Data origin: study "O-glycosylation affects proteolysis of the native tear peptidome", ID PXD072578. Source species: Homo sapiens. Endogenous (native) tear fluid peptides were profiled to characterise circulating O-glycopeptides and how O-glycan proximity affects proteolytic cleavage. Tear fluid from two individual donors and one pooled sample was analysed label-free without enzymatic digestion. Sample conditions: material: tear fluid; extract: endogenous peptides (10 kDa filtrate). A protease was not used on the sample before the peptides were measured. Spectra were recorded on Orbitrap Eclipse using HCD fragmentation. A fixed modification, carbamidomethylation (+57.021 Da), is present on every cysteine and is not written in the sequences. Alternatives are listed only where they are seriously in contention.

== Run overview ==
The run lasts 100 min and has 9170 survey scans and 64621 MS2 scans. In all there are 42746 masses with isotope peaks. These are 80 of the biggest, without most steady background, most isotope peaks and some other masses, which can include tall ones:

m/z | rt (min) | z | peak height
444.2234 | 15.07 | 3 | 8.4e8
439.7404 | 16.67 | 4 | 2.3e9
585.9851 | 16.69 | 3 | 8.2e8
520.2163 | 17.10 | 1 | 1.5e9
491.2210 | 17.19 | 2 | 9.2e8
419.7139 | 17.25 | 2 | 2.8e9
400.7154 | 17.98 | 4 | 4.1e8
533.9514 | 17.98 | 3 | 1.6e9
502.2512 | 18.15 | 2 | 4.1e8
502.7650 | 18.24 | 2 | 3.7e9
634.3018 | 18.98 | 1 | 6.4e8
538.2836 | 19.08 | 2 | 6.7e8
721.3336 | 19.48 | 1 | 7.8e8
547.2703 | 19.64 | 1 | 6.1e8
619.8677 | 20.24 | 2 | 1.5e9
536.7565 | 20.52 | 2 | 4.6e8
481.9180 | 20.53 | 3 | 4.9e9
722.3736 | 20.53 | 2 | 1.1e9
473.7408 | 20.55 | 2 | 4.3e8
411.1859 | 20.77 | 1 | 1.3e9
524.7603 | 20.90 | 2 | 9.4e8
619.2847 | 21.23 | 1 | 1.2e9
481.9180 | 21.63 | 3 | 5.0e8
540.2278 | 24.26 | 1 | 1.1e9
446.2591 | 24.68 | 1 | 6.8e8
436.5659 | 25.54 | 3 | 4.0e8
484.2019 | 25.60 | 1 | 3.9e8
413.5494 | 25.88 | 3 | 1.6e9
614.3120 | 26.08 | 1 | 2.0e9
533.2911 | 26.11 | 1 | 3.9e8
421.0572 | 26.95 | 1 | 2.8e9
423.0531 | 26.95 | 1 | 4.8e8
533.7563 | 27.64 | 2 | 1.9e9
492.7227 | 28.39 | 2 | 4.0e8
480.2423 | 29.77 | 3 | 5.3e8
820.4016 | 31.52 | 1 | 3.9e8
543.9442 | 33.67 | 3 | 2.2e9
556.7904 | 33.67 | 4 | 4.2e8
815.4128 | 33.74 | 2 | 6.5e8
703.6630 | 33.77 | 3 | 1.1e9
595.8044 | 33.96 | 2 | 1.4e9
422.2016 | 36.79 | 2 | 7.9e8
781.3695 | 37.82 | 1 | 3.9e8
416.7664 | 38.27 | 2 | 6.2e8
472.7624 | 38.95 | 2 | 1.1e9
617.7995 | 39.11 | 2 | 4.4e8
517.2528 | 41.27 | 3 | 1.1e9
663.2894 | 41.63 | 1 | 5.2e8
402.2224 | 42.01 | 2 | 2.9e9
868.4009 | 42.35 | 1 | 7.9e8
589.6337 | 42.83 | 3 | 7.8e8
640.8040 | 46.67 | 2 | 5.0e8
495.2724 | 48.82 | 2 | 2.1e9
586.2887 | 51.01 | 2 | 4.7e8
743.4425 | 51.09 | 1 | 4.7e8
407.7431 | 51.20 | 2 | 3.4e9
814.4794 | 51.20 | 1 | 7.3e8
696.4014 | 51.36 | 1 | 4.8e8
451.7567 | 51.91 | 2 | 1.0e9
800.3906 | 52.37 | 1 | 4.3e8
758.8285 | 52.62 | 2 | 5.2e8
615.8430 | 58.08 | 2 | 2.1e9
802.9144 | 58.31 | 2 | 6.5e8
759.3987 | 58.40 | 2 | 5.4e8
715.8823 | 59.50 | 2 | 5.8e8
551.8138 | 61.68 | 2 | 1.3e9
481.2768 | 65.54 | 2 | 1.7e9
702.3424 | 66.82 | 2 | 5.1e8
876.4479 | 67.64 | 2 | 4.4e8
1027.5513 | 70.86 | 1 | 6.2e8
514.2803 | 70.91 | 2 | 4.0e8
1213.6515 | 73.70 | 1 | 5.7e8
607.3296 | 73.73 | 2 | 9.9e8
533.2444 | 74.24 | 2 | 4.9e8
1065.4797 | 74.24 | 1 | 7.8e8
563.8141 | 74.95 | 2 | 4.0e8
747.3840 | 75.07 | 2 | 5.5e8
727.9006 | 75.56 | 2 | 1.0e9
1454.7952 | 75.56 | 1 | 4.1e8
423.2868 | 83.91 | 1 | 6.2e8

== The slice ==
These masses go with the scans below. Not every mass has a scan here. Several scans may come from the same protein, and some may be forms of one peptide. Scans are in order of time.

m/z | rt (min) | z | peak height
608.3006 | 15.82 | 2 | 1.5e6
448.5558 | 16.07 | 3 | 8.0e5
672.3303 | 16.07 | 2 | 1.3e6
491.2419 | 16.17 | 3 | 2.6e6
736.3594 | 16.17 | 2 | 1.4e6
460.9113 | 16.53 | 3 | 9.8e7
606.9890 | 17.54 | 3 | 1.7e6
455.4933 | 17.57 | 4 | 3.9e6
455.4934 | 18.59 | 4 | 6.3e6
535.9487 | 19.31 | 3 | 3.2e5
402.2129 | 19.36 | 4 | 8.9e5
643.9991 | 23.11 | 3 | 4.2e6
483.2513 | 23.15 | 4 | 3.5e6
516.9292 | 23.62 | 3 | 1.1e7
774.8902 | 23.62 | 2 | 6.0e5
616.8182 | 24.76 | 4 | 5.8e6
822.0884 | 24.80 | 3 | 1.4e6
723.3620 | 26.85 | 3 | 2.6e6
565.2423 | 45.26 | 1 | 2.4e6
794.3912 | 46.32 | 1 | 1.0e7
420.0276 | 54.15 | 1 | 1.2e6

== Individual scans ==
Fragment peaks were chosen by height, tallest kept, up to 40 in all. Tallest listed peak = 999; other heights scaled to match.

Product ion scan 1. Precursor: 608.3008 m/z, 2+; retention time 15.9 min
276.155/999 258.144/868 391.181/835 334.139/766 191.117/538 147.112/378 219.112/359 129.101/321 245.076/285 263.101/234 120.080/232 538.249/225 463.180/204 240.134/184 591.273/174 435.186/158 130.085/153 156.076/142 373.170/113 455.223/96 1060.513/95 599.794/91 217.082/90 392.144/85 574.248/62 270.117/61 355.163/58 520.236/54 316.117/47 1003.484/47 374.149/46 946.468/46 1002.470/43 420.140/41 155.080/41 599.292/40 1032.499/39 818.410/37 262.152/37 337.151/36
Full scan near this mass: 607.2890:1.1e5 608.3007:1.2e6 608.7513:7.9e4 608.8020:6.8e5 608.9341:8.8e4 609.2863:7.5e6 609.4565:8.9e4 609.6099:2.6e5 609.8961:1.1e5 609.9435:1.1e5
Peak labels:
m/z 156.076: y1
m/z 270.117: y3
m/z 1002.470: y10
m/z 818.410: b8
m/z 946.468: b9
m/z 1003.484: b10
m/z 1060.513: b11
m/z 599.292: precursor-H2O²⁺
m/z 599.794: precursor-NH3²⁺
First choice: GRPQGPPQQGGH (confidence 0.90)
Source protein: Salivary acidic proline-rich phosphoprotein 1/2 (PRH1, P02810)

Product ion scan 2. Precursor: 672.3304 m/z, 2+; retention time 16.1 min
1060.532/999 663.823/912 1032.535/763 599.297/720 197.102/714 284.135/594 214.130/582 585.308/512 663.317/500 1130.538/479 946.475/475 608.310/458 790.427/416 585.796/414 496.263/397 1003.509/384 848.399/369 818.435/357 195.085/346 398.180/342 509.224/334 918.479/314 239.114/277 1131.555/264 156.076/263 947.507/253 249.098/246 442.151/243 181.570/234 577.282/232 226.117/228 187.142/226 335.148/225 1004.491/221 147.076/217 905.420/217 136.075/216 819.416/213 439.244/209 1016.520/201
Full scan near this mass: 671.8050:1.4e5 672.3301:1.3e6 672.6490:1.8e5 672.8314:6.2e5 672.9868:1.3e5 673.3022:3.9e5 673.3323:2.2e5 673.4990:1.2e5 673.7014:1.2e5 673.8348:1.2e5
Against scan 1, this peptide measures about 128.06 Da heavier. Shared peaks include scan 1's b9 and b11. Shifted by that mass: scan 1's y1 to 284.135 (y2 here), y3 to 398.180 (y4 here), y10 to 1130.538 (y11 here).
Peak labels:
m/z 147.076: y1
m/z 284.135: y2
m/z 398.180: y4
m/z 848.399: y8
m/z 905.420: y9
m/z 1130.538: y11
m/z 214.130: b2
m/z 439.244: b4
m/z 496.263: b5
m/z 818.435: b8
m/z 946.475: b9
m/z 1003.509: b10
m/z 1060.532: b11
m/z 599.297: b12²⁺
m/z 197.102: b2-NH3
m/z 790.427: a8
m/z 1032.535: a11
m/z 663.317: precursor-H2O²⁺
m/z 663.823: precursor-NH3²⁺
m/z 226.117: int. PQ
First choice: GRPQGPPQQGGHQ (confidence 0.99)
Source protein: Salivary acidic proline-rich phosphoprotein 1/2 (PRH1, P02810)

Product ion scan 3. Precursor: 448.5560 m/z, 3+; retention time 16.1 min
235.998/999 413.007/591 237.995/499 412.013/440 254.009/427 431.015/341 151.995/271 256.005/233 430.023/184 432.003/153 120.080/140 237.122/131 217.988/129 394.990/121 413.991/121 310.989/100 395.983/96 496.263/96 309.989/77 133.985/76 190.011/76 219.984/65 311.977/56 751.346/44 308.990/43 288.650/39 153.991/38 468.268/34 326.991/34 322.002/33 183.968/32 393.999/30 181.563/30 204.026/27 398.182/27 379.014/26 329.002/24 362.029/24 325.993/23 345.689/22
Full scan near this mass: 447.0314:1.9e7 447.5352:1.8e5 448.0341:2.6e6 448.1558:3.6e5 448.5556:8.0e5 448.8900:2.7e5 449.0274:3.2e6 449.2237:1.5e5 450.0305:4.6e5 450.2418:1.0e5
Peak labels:
m/z 398.182: y4
m/z 751.346: y7
m/z 496.263: b5
m/z 345.689: b7²⁺
m/z 288.650: b6-NH3²⁺
m/z 468.268: a5
First choice: GRPQGPPQQGGHQ (confidence 0.90)
Source protein: Salivary acidic proline-rich phosphoprotein 1/2 (PRH1, P02810)

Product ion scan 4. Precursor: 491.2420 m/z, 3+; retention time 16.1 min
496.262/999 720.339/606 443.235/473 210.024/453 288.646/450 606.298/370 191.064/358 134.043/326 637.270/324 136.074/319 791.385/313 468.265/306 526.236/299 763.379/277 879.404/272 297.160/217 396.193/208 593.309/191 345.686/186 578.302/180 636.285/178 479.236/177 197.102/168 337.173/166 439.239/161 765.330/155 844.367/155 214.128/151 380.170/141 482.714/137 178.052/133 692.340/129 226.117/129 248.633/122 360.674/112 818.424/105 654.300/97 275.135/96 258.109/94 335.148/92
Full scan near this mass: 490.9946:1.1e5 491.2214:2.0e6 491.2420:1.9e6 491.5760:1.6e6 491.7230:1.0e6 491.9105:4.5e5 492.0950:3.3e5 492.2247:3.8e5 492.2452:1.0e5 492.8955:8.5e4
Relative to scan 2, the neutral mass is about 128.06 Da heavier. Shared peaks include that scan's b2, b4, b5 and b8. Moved by the same mass: scan 2's y1 to 275.135 (y2 here), y4 to 526.236 (y5 here).
Peak labels:
m/z 275.135: y2
m/z 526.236: y5
m/z 654.300: y6
m/z 879.404: y8
m/z 214.128: b2
m/z 439.239: b4
m/z 496.262: b5
m/z 248.633: b5²⁺
m/z 593.309: b6
m/z 297.160: b6²⁺
m/z 345.686: b7²⁺
m/z 818.424: b8
m/z 258.109: y2-NH3
m/z 637.270: y6-NH3
m/z 765.330: y7-NH3
m/z 197.102: b2-NH3
m/z 479.236: b5-NH3
m/z 288.646: b6-NH3²⁺
m/z 337.173: b7-NH3²⁺
m/z 468.265: a5
m/z 226.117: int. PQ
First choice: GRPQGPPQQGGHQQ (confidence 0.99)
Source protein: Salivary acidic proline-rich phosphoprotein 1/2 (PRH1, P02810)

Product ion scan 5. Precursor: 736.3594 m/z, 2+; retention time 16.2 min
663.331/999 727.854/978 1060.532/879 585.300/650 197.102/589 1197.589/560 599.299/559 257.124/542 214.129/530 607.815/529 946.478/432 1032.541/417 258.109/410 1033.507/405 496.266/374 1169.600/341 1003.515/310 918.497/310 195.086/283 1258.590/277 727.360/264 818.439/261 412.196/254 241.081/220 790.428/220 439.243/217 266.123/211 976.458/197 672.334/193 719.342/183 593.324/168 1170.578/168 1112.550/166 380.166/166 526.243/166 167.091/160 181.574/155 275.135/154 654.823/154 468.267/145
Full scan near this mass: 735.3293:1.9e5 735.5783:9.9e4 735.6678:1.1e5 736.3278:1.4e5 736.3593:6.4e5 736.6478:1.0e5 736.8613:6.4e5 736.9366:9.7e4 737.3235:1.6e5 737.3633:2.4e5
The same neutral mass as scan 4, in a different charge state and at about the same time. The peaks in common include scan 4's b2, b4, b5, b6, b8, y2 and y5.
Peak labels:
m/z 275.135: y2
m/z 412.196: y3
m/z 526.243: y5
m/z 976.458: y9
m/z 1258.590: y12
m/z 214.129: b2
m/z 439.243: b4
m/z 496.266: b5
m/z 593.324: b6
m/z 818.439: b8
m/z 946.478: b9
m/z 1003.515: b10
m/z 1060.532: b11
m/z 1197.589: b12
m/z 599.299: b12²⁺
m/z 663.331: b13²⁺
m/z 257.124: y2-H2O
m/z 258.109: y2-NH3
m/z 197.102: b2-NH3
m/z 654.823: b13-NH3²⁺
m/z 468.267: a5
m/z 918.497: a9
m/z 1032.541: a11
m/z 1169.600: a12
m/z 727.360: precursor-H2O²⁺
m/z 727.854: precursor-NH3²⁺
First choice: GRPQGPPQQGGHQQ (confidence 0.99)
Source protein: Salivary acidic proline-rich phosphoprotein 1/2 (PRH1, P02810)

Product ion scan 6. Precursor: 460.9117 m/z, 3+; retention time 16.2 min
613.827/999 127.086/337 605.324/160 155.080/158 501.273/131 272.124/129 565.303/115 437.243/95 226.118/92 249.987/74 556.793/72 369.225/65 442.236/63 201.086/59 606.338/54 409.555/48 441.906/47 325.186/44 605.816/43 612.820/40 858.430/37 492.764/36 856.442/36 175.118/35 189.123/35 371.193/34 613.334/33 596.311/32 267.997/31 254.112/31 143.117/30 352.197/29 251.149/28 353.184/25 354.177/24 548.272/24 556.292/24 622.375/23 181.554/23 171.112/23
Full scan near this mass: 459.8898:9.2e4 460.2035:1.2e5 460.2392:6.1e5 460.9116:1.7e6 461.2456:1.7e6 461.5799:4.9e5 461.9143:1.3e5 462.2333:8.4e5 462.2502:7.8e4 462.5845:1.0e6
Peak labels:
m/z 175.118: y1
m/z 369.225: y3
m/z 622.375: y5
m/z 437.243: y8²⁺
m/z 501.273: y9²⁺
m/z 565.303: y10²⁺
m/z 613.827: y11²⁺
m/z 409.555: y11³⁺
m/z 441.906: y12³⁺
m/z 155.080: b2
m/z 352.197: y3-NH3
m/z 856.442: y8-NH3
m/z 492.764: y9-NH3²⁺
m/z 556.793: y10-NH3²⁺
m/z 127.086: a2
m/z 226.118: int. PQ
m/z 354.177: int. PQQ
First choice: GPPQQGGHPRPPR (confidence 0.99)
Source protein: Salivary acidic proline-rich phosphoprotein 1/2 (PRH1, P02810)

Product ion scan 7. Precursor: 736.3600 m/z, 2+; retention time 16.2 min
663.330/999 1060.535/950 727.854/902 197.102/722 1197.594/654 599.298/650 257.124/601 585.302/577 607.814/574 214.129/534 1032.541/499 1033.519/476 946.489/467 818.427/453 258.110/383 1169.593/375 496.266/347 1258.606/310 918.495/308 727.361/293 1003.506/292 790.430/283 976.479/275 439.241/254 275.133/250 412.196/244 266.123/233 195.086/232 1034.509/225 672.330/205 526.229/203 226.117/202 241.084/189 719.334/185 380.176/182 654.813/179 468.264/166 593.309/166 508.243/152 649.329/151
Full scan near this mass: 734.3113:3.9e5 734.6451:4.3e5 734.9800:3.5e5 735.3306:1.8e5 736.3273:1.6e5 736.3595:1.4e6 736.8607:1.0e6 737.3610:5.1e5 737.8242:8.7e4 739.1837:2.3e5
The same precursor as scan 5 and at about the same time. Shared peaks include scan 5's b11, b12, b12²⁺, b13²⁺, y2, y3, y9 and y12.
Peak labels:
m/z 275.133: y2
m/z 412.196: y3
m/z 526.229: y5
m/z 976.479: y9
m/z 1258.606: y12
m/z 214.129: b2
m/z 439.241: b4
m/z 496.266: b5
m/z 593.309: b6
m/z 818.427: b8
m/z 946.489: b9
m/z 1003.506: b10
m/z 1060.535: b11
m/z 1197.594: b12
m/z 599.298: b12²⁺
m/z 663.330: b13²⁺
m/z 257.124: y2-H2O
m/z 258.110: y2-NH3
m/z 197.102: b2-NH3
m/z 654.813: b13-NH3²⁺
m/z 790.430: a8
m/z 918.495: a9
m/z 1032.541: a11
m/z 1169.593: a12
m/z 727.361: precursor-H2O²⁺
m/z 727.854: precursor-NH3²⁺
m/z 226.117: int. PQ
m/z 266.123: int. HQ
First choice: GRPQGPPQQGGHQQ (confidence 0.99)
Source protein: Salivary acidic proline-rich phosphoprotein 1/2 (PRH1, P02810)

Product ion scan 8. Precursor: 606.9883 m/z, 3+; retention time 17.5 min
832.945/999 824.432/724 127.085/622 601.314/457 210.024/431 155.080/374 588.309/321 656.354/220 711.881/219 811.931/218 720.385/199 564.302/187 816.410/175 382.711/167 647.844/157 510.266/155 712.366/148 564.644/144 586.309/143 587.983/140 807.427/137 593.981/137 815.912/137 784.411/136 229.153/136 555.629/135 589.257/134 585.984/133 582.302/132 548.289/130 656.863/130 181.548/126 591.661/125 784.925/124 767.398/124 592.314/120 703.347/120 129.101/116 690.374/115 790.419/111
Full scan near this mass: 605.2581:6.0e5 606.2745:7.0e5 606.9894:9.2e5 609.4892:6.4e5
Relative to scan 6, this peptide measures about 438.23 Da heavier. Shared peaks include that scan's b2. Shifted by that mass, divided by the ion's charge: scan 6's y8²⁺ to 656.354 (y12²⁺ here), y9²⁺ to 720.385 (y13²⁺ here), y10²⁺ to 784.411 (y14²⁺ here), y11²⁺ to 832.945 (y15²⁺ here), y11³⁺ to 555.629 (y15³⁺ here).
Peak labels:
m/z 656.354: y12²⁺
m/z 720.385: y13²⁺
m/z 784.411: y14²⁺
m/z 832.945: y15²⁺
m/z 555.629: y15³⁺
m/z 587.983: y16³⁺
m/z 155.080: b2
m/z 790.419: y7-NH3
m/z 647.844: y12-NH3²⁺
m/z 711.881: y13-NH3²⁺
m/z 824.432: y15-NH3²⁺
m/z 127.085: a2
m/z 601.314: precursor-NH3³⁺
First choice: GPPQQGGHPRPPRGRPQ (confidence 0.90)
Source protein: Salivary acidic proline-rich phosphoprotein 1/2 (PRH1, P02810)

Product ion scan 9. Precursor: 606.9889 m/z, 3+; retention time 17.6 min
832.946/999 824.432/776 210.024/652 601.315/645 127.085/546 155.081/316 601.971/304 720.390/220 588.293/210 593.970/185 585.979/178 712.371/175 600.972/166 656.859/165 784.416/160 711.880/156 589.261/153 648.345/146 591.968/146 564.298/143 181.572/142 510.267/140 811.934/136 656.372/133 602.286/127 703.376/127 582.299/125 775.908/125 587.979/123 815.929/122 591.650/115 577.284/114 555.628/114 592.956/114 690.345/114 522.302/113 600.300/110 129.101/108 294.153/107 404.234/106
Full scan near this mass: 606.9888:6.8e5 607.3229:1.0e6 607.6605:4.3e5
The same precursor as scan 8 and at about the same time. Shared peaks include scan 8's b2, y13²⁺, y14²⁺ and y15²⁺.
Peak labels:
m/z 404.234: y7²⁺
m/z 656.372: y12²⁺
m/z 720.390: y13²⁺
m/z 784.416: y14²⁺
m/z 832.946: y15²⁺
m/z 155.081: b2
m/z 522.302: y9-NH3²⁺
m/z 711.880: y13-NH3²⁺
m/z 775.908: y14-NH3²⁺
m/z 824.432: y15-NH3²⁺
m/z 127.085: a2
m/z 601.315: precursor-NH3³⁺
First choice: GPPQQGGHPRPPRGRPQ (confidence 0.90)
Source protein: Salivary acidic proline-rich phosphoprotein 1/2 (PRH1, P02810)

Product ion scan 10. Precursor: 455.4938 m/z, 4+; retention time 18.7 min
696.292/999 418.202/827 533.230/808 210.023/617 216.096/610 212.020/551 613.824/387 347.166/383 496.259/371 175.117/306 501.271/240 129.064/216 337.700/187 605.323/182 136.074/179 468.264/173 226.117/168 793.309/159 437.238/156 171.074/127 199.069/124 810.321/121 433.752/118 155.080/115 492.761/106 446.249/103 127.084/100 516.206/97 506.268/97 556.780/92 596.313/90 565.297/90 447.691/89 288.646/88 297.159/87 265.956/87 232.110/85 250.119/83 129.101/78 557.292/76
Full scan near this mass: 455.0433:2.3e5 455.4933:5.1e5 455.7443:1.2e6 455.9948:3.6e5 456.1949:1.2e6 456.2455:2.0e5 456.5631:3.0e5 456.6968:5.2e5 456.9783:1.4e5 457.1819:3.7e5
Compared with scan 6, the neutral mass is about 438.23 Da heavier. The peaks in common include that scan's y1, y8²⁺, y9²⁺, y10²⁺ and y11²⁺.
Peak labels:
m/z 175.117: y1
m/z 437.238: y8²⁺
m/z 501.271: y9²⁺
m/z 565.297: y10²⁺
m/z 613.824: y11²⁺
m/z 496.259: b5
m/z 297.159: b6²⁺
m/z 492.761: y9-NH3²⁺
m/z 556.780: y10-NH3²⁺
m/z 288.646: b6-NH3²⁺
m/z 468.264: a5
First choice: GRPQGPPQQGGHPRPPR (confidence 0.90)
Source protein: Salivary acidic proline-rich phosphoprotein 1/2 (PRH1, P02810)

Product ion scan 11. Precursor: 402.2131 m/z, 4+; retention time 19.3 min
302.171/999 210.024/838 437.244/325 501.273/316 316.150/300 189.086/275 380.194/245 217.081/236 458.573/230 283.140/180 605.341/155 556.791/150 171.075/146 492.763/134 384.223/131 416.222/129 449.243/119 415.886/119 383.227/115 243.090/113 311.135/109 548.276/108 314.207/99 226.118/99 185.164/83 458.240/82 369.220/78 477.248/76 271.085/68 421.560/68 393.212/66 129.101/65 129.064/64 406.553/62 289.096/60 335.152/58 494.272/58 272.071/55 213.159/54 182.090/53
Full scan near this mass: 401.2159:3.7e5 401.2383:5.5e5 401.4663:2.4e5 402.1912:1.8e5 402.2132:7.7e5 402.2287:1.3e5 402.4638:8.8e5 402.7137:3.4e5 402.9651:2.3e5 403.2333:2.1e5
Against scan 10, this peptide measures about 213.12 Da lighter. Recurring here: that scan's y8²⁺ and y9²⁺. Shifted by that mass: scan 10's b5 to 283.140 (b3 here).
Peak labels:
m/z 369.220: y3
m/z 437.244: y8²⁺
m/z 501.273: y9²⁺
m/z 226.118: b2
m/z 283.140: b3
m/z 380.194: b4
m/z 477.248: b5
m/z 605.341: y5-NH3
m/z 492.763: y9-NH3²⁺
m/z 556.791: y10-NH3²⁺
First choice: PQGPPQQGGHPRPPR (confidence 0.99)
Source protein: Salivary acidic proline-rich phosphoprotein 1/2 (PRH1, P02810)

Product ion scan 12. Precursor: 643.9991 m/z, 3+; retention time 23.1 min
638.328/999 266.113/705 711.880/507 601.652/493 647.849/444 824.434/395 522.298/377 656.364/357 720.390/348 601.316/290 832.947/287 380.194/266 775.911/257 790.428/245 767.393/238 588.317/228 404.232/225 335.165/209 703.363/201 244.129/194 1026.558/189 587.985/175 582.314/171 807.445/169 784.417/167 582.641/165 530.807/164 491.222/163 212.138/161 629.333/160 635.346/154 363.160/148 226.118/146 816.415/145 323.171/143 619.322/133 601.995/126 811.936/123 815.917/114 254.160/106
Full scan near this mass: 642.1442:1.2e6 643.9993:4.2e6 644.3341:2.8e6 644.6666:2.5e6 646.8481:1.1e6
Against scan 9, the neutral mass is about 111.03 Da heavier. The peaks in common include that scan's y7²⁺, y12²⁺, y13²⁺, y14²⁺ and y15²⁺. Shifted by that mass: that scan's b2 to 266.113 (b3 here).
Peak labels:
m/z 244.129: y2
m/z 807.445: y7
m/z 404.232: y7²⁺
m/z 530.807: y9²⁺
m/z 656.364: y12²⁺
m/z 720.390: y13²⁺
m/z 784.417: y14²⁺
m/z 832.947: y15²⁺
m/z 587.985: y16³⁺
m/z 266.113: b3
m/z 363.160: b4
m/z 491.222: b5
m/z 226.118: y2-H2O
m/z 790.428: y7-NH3
m/z 522.298: y9-NH3²⁺
m/z 647.849: y12-NH3²⁺
m/z 711.880: y13-NH3²⁺
m/z 775.911: y14-NH3²⁺
m/z 824.434: y15-NH3²⁺
m/z 638.328: precursor-NH3³⁺
m/z 254.160: int. PR
m/z 323.171: int. PPQ
m/z 380.194: int. GPPQ
m/z 588.317: y16³⁺ iso1
First choice: [Gln->pyro-Glu]-QGPPQQGGHPRPPRGRPQ (confidence 0.90)
Source protein: Salivary acidic proline-rich phosphoprotein 1/2 (PRH1, P02810)

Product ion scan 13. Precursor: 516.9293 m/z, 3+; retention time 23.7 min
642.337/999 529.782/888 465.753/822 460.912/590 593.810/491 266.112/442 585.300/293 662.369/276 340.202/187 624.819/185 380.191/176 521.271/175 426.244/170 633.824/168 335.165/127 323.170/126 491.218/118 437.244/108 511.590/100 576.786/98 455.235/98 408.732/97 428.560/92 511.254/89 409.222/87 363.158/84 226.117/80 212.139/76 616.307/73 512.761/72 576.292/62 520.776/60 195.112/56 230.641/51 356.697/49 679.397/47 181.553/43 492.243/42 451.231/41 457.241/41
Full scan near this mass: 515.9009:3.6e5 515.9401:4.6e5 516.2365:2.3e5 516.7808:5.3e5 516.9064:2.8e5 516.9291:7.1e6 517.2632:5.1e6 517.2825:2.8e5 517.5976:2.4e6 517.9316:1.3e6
Compared with scan 12, this peptide measures about 381.21 Da lighter. The peaks in common include scan 12's b3 and b5. Shifted by that mass, divided by the ion's charge: that scan's y7 to 426.244 (y4 here), y9²⁺ to 340.202 (y6²⁺ here), y12²⁺ to 465.753 (y9²⁺ here), y13²⁺ to 529.782 (y10²⁺ here), y14²⁺ to 593.810 (y11²⁺ here).
Peak labels:
m/z 426.244: y4
m/z 679.397: y6
m/z 340.202: y6²⁺
m/z 408.732: y7²⁺
m/z 437.244: y8²⁺
m/z 465.753: y9²⁺
m/z 529.782: y10²⁺
m/z 593.810: y11²⁺
m/z 642.337: y12²⁺
m/z 428.560: y12³⁺
m/z 460.912: y13³⁺
m/z 266.112: b3
m/z 491.218: b5
m/z 409.222: y4-NH3
m/z 662.369: y6-NH3
m/z 457.241: y9-NH3²⁺
m/z 521.271: y10-NH3²⁺
m/z 585.300: y11-NH3²⁺
m/z 633.824: y12-NH3²⁺
m/z 511.254: precursor-NH3³⁺
m/z 195.112: int. PP
m/z 226.117: int. PQ
m/z 323.170: int. PPQ
m/z 380.191: int. GPPQ
m/z 451.231: int. PPQQ
m/z 511.590: precursor-NH3³⁺ iso1
First choice: [Gln->pyro-Glu]-QGPPQQGGHPRPPRG (confidence 0.99)
Source protein: Salivary acidic proline-rich phosphoprotein 1/2 (PRH1, P02810)

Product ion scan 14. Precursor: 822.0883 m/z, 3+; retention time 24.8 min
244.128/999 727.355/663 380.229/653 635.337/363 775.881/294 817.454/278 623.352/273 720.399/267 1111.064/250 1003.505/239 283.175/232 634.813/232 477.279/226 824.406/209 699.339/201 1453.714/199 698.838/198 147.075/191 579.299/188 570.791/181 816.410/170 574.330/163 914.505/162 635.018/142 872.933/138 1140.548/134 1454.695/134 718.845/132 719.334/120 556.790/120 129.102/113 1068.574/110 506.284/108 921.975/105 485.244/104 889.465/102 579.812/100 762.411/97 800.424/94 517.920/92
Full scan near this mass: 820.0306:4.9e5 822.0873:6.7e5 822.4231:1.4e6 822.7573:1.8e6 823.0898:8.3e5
Peak labels:
m/z 147.075: y1
m/z 244.128: y2
m/z 623.352: y6
m/z 720.399: y7
m/z 817.454: y8
m/z 914.505: y9
m/z 506.284: y10²⁺
m/z 1068.574: y11
m/z 889.465: b8
m/z 1003.505: b10
m/z 1140.548: b11
m/z 570.791: b11²⁺
m/z 634.813: b12²⁺
m/z 698.838: b13²⁺
m/z 1453.714: b14
m/z 727.355: b14²⁺
m/z 775.881: b15²⁺
m/z 824.406: b16²⁺
m/z 872.933: b17²⁺
m/z 1111.064: b22²⁺
m/z 800.424: y8-NH3
m/z 718.845: b14-NH3²⁺
m/z 816.410: precursor-NH3³⁺
m/z 283.175: int. PGK
m/z 380.229: int. PPGK
m/z 477.279: int. PPPGK
m/z 574.330: int. PPPPGK
m/z 699.339: b13²⁺ iso1
First choice: RPQGPPQQGGHQQGPPPPPPGKPQ (confidence 0.99)
Source protein: Salivary acidic proline-rich phosphoprotein 1/2 (PRH1, P02810)

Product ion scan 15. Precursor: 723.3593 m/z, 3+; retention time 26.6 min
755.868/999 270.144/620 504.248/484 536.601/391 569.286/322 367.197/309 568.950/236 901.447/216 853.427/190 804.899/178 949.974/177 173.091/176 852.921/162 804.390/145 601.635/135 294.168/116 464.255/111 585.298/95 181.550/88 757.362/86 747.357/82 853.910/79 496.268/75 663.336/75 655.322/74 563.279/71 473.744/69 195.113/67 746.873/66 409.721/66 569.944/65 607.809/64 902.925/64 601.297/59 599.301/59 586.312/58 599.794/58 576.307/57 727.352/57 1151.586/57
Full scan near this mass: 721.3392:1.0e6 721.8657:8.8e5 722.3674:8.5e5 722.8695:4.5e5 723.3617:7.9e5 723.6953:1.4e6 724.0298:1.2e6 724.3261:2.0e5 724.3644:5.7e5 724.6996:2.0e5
Relative to scan 7, the neutral mass is about 696.35 Da heavier. Recurring here: that scan's b5, b12²⁺ and b13²⁺.
Peak labels:
m/z 173.091: y2
m/z 270.144: y3
m/z 367.197: y4
m/z 464.255: y5
m/z 496.268: b5
m/z 409.721: b8²⁺
m/z 473.744: b9²⁺
m/z 599.301: b12²⁺
m/z 663.336: b13²⁺
m/z 727.352: b14²⁺
m/z 755.868: b15²⁺
m/z 804.390: b16²⁺
m/z 852.921: b17²⁺
m/z 901.447: b18²⁺
m/z 949.974: b19²⁺
m/z 746.873: b15-H2O²⁺
m/z 747.357: b15-NH3²⁺
m/z 195.113: int. PP
m/z 853.427: b17²⁺ iso1
First choice: GRPQGPPQQGGHQQGPPPPPPG (confidence 0.99)
Source protein: Salivary acidic proline-rich phosphoprotein 1/2 (PRH1, P02810)

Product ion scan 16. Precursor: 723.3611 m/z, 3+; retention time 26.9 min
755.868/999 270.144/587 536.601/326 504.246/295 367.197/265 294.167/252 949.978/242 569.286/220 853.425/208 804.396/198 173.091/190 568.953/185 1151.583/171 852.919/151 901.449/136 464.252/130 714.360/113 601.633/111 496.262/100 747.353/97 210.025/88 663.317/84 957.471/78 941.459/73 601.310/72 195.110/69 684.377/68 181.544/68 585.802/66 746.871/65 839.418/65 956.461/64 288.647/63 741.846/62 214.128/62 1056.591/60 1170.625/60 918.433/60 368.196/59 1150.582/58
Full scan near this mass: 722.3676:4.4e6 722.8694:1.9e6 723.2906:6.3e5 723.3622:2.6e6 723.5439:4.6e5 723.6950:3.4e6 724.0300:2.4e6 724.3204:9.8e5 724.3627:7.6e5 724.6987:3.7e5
Same precursor as scan 15 and at about the same time. Shared peaks include that scan's b16²⁺, b17²⁺, b18²⁺, b19²⁺, y2, y3, y4 and y5.
Peak labels:
m/z 173.091: y2
m/z 270.144: y3
m/z 367.197: y4
m/z 464.252: y5
m/z 214.128: b2
m/z 496.262: b5
m/z 663.317: b13²⁺
m/z 755.868: b15²⁺
m/z 804.396: b16²⁺
m/z 852.919: b17²⁺
m/z 901.449: b18²⁺
m/z 949.978: b19²⁺
m/z 288.647: b6-NH3²⁺
m/z 746.871: b15-H2O²⁺
m/z 747.353: b15-NH3²⁺
m/z 941.459: b19-NH3²⁺
m/z 853.425: b17²⁺ iso1
First choice: GRPQGPPQQGGHQQGPPPPPPG (confidence 0.90)
Source protein: Salivary acidic proline-rich phosphoprotein 1/2 (PRH1, P02810)

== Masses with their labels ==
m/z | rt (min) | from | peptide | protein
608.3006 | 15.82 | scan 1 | GRPQGPPQQGGH | PRH1
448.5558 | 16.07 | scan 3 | GRPQGPPQQGGHQ | PRH1
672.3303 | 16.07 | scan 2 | GRPQGPPQQGGHQ | PRH1
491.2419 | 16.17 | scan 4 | GRPQGPPQQGGHQQ | PRH1
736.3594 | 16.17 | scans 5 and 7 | GRPQGPPQQGGHQQ | PRH1
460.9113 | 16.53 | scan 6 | GPPQQGGHPRPPR | PRH1
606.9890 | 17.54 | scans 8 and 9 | GPPQQGGHPRPPRGRPQ | PRH1
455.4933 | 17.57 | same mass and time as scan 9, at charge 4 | GPPQQGGHPRPPRGRPQ | PRH1
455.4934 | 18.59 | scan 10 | GRPQGPPQQGGHPRPPR | PRH1
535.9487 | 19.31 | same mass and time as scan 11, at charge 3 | PQGPPQQGGHPRPPR | PRH1
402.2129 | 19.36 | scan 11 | PQGPPQQGGHPRPPR | PRH1
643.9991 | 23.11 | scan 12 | [Gln->pyro-Glu]-QGPPQQGGHPRPPRGRPQ | PRH1
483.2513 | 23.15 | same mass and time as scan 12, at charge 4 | [Gln->pyro-Glu]-QGPPQQGGHPRPPRGRPQ | PRH1
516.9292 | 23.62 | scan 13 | [Gln->pyro-Glu]-QGPPQQGGHPRPPRG | PRH1
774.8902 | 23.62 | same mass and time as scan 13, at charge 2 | [Gln->pyro-Glu]-QGPPQQGGHPRPPRG | PRH1
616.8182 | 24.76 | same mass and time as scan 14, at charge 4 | RPQGPPQQGGHQQGPPPPPPGKPQ | PRH1
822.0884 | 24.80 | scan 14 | RPQGPPQQGGHQQGPPPPPPGKPQ | PRH1
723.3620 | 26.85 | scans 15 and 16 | GRPQGPPQQGGHQQGPPPPPPG | PRH1
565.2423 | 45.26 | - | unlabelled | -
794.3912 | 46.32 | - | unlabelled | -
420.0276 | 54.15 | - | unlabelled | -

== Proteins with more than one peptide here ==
- Scans 1, 2, 3, 4, 5, 6, 7, 8, 9, 10, 11, 12, 13, 14, 15 and 16: 11 peptides of Salivary acidic proline-rich phosphoprotein 1/2 (PRH1, P02810). These scans cover residues 106-147 of its 166 residues.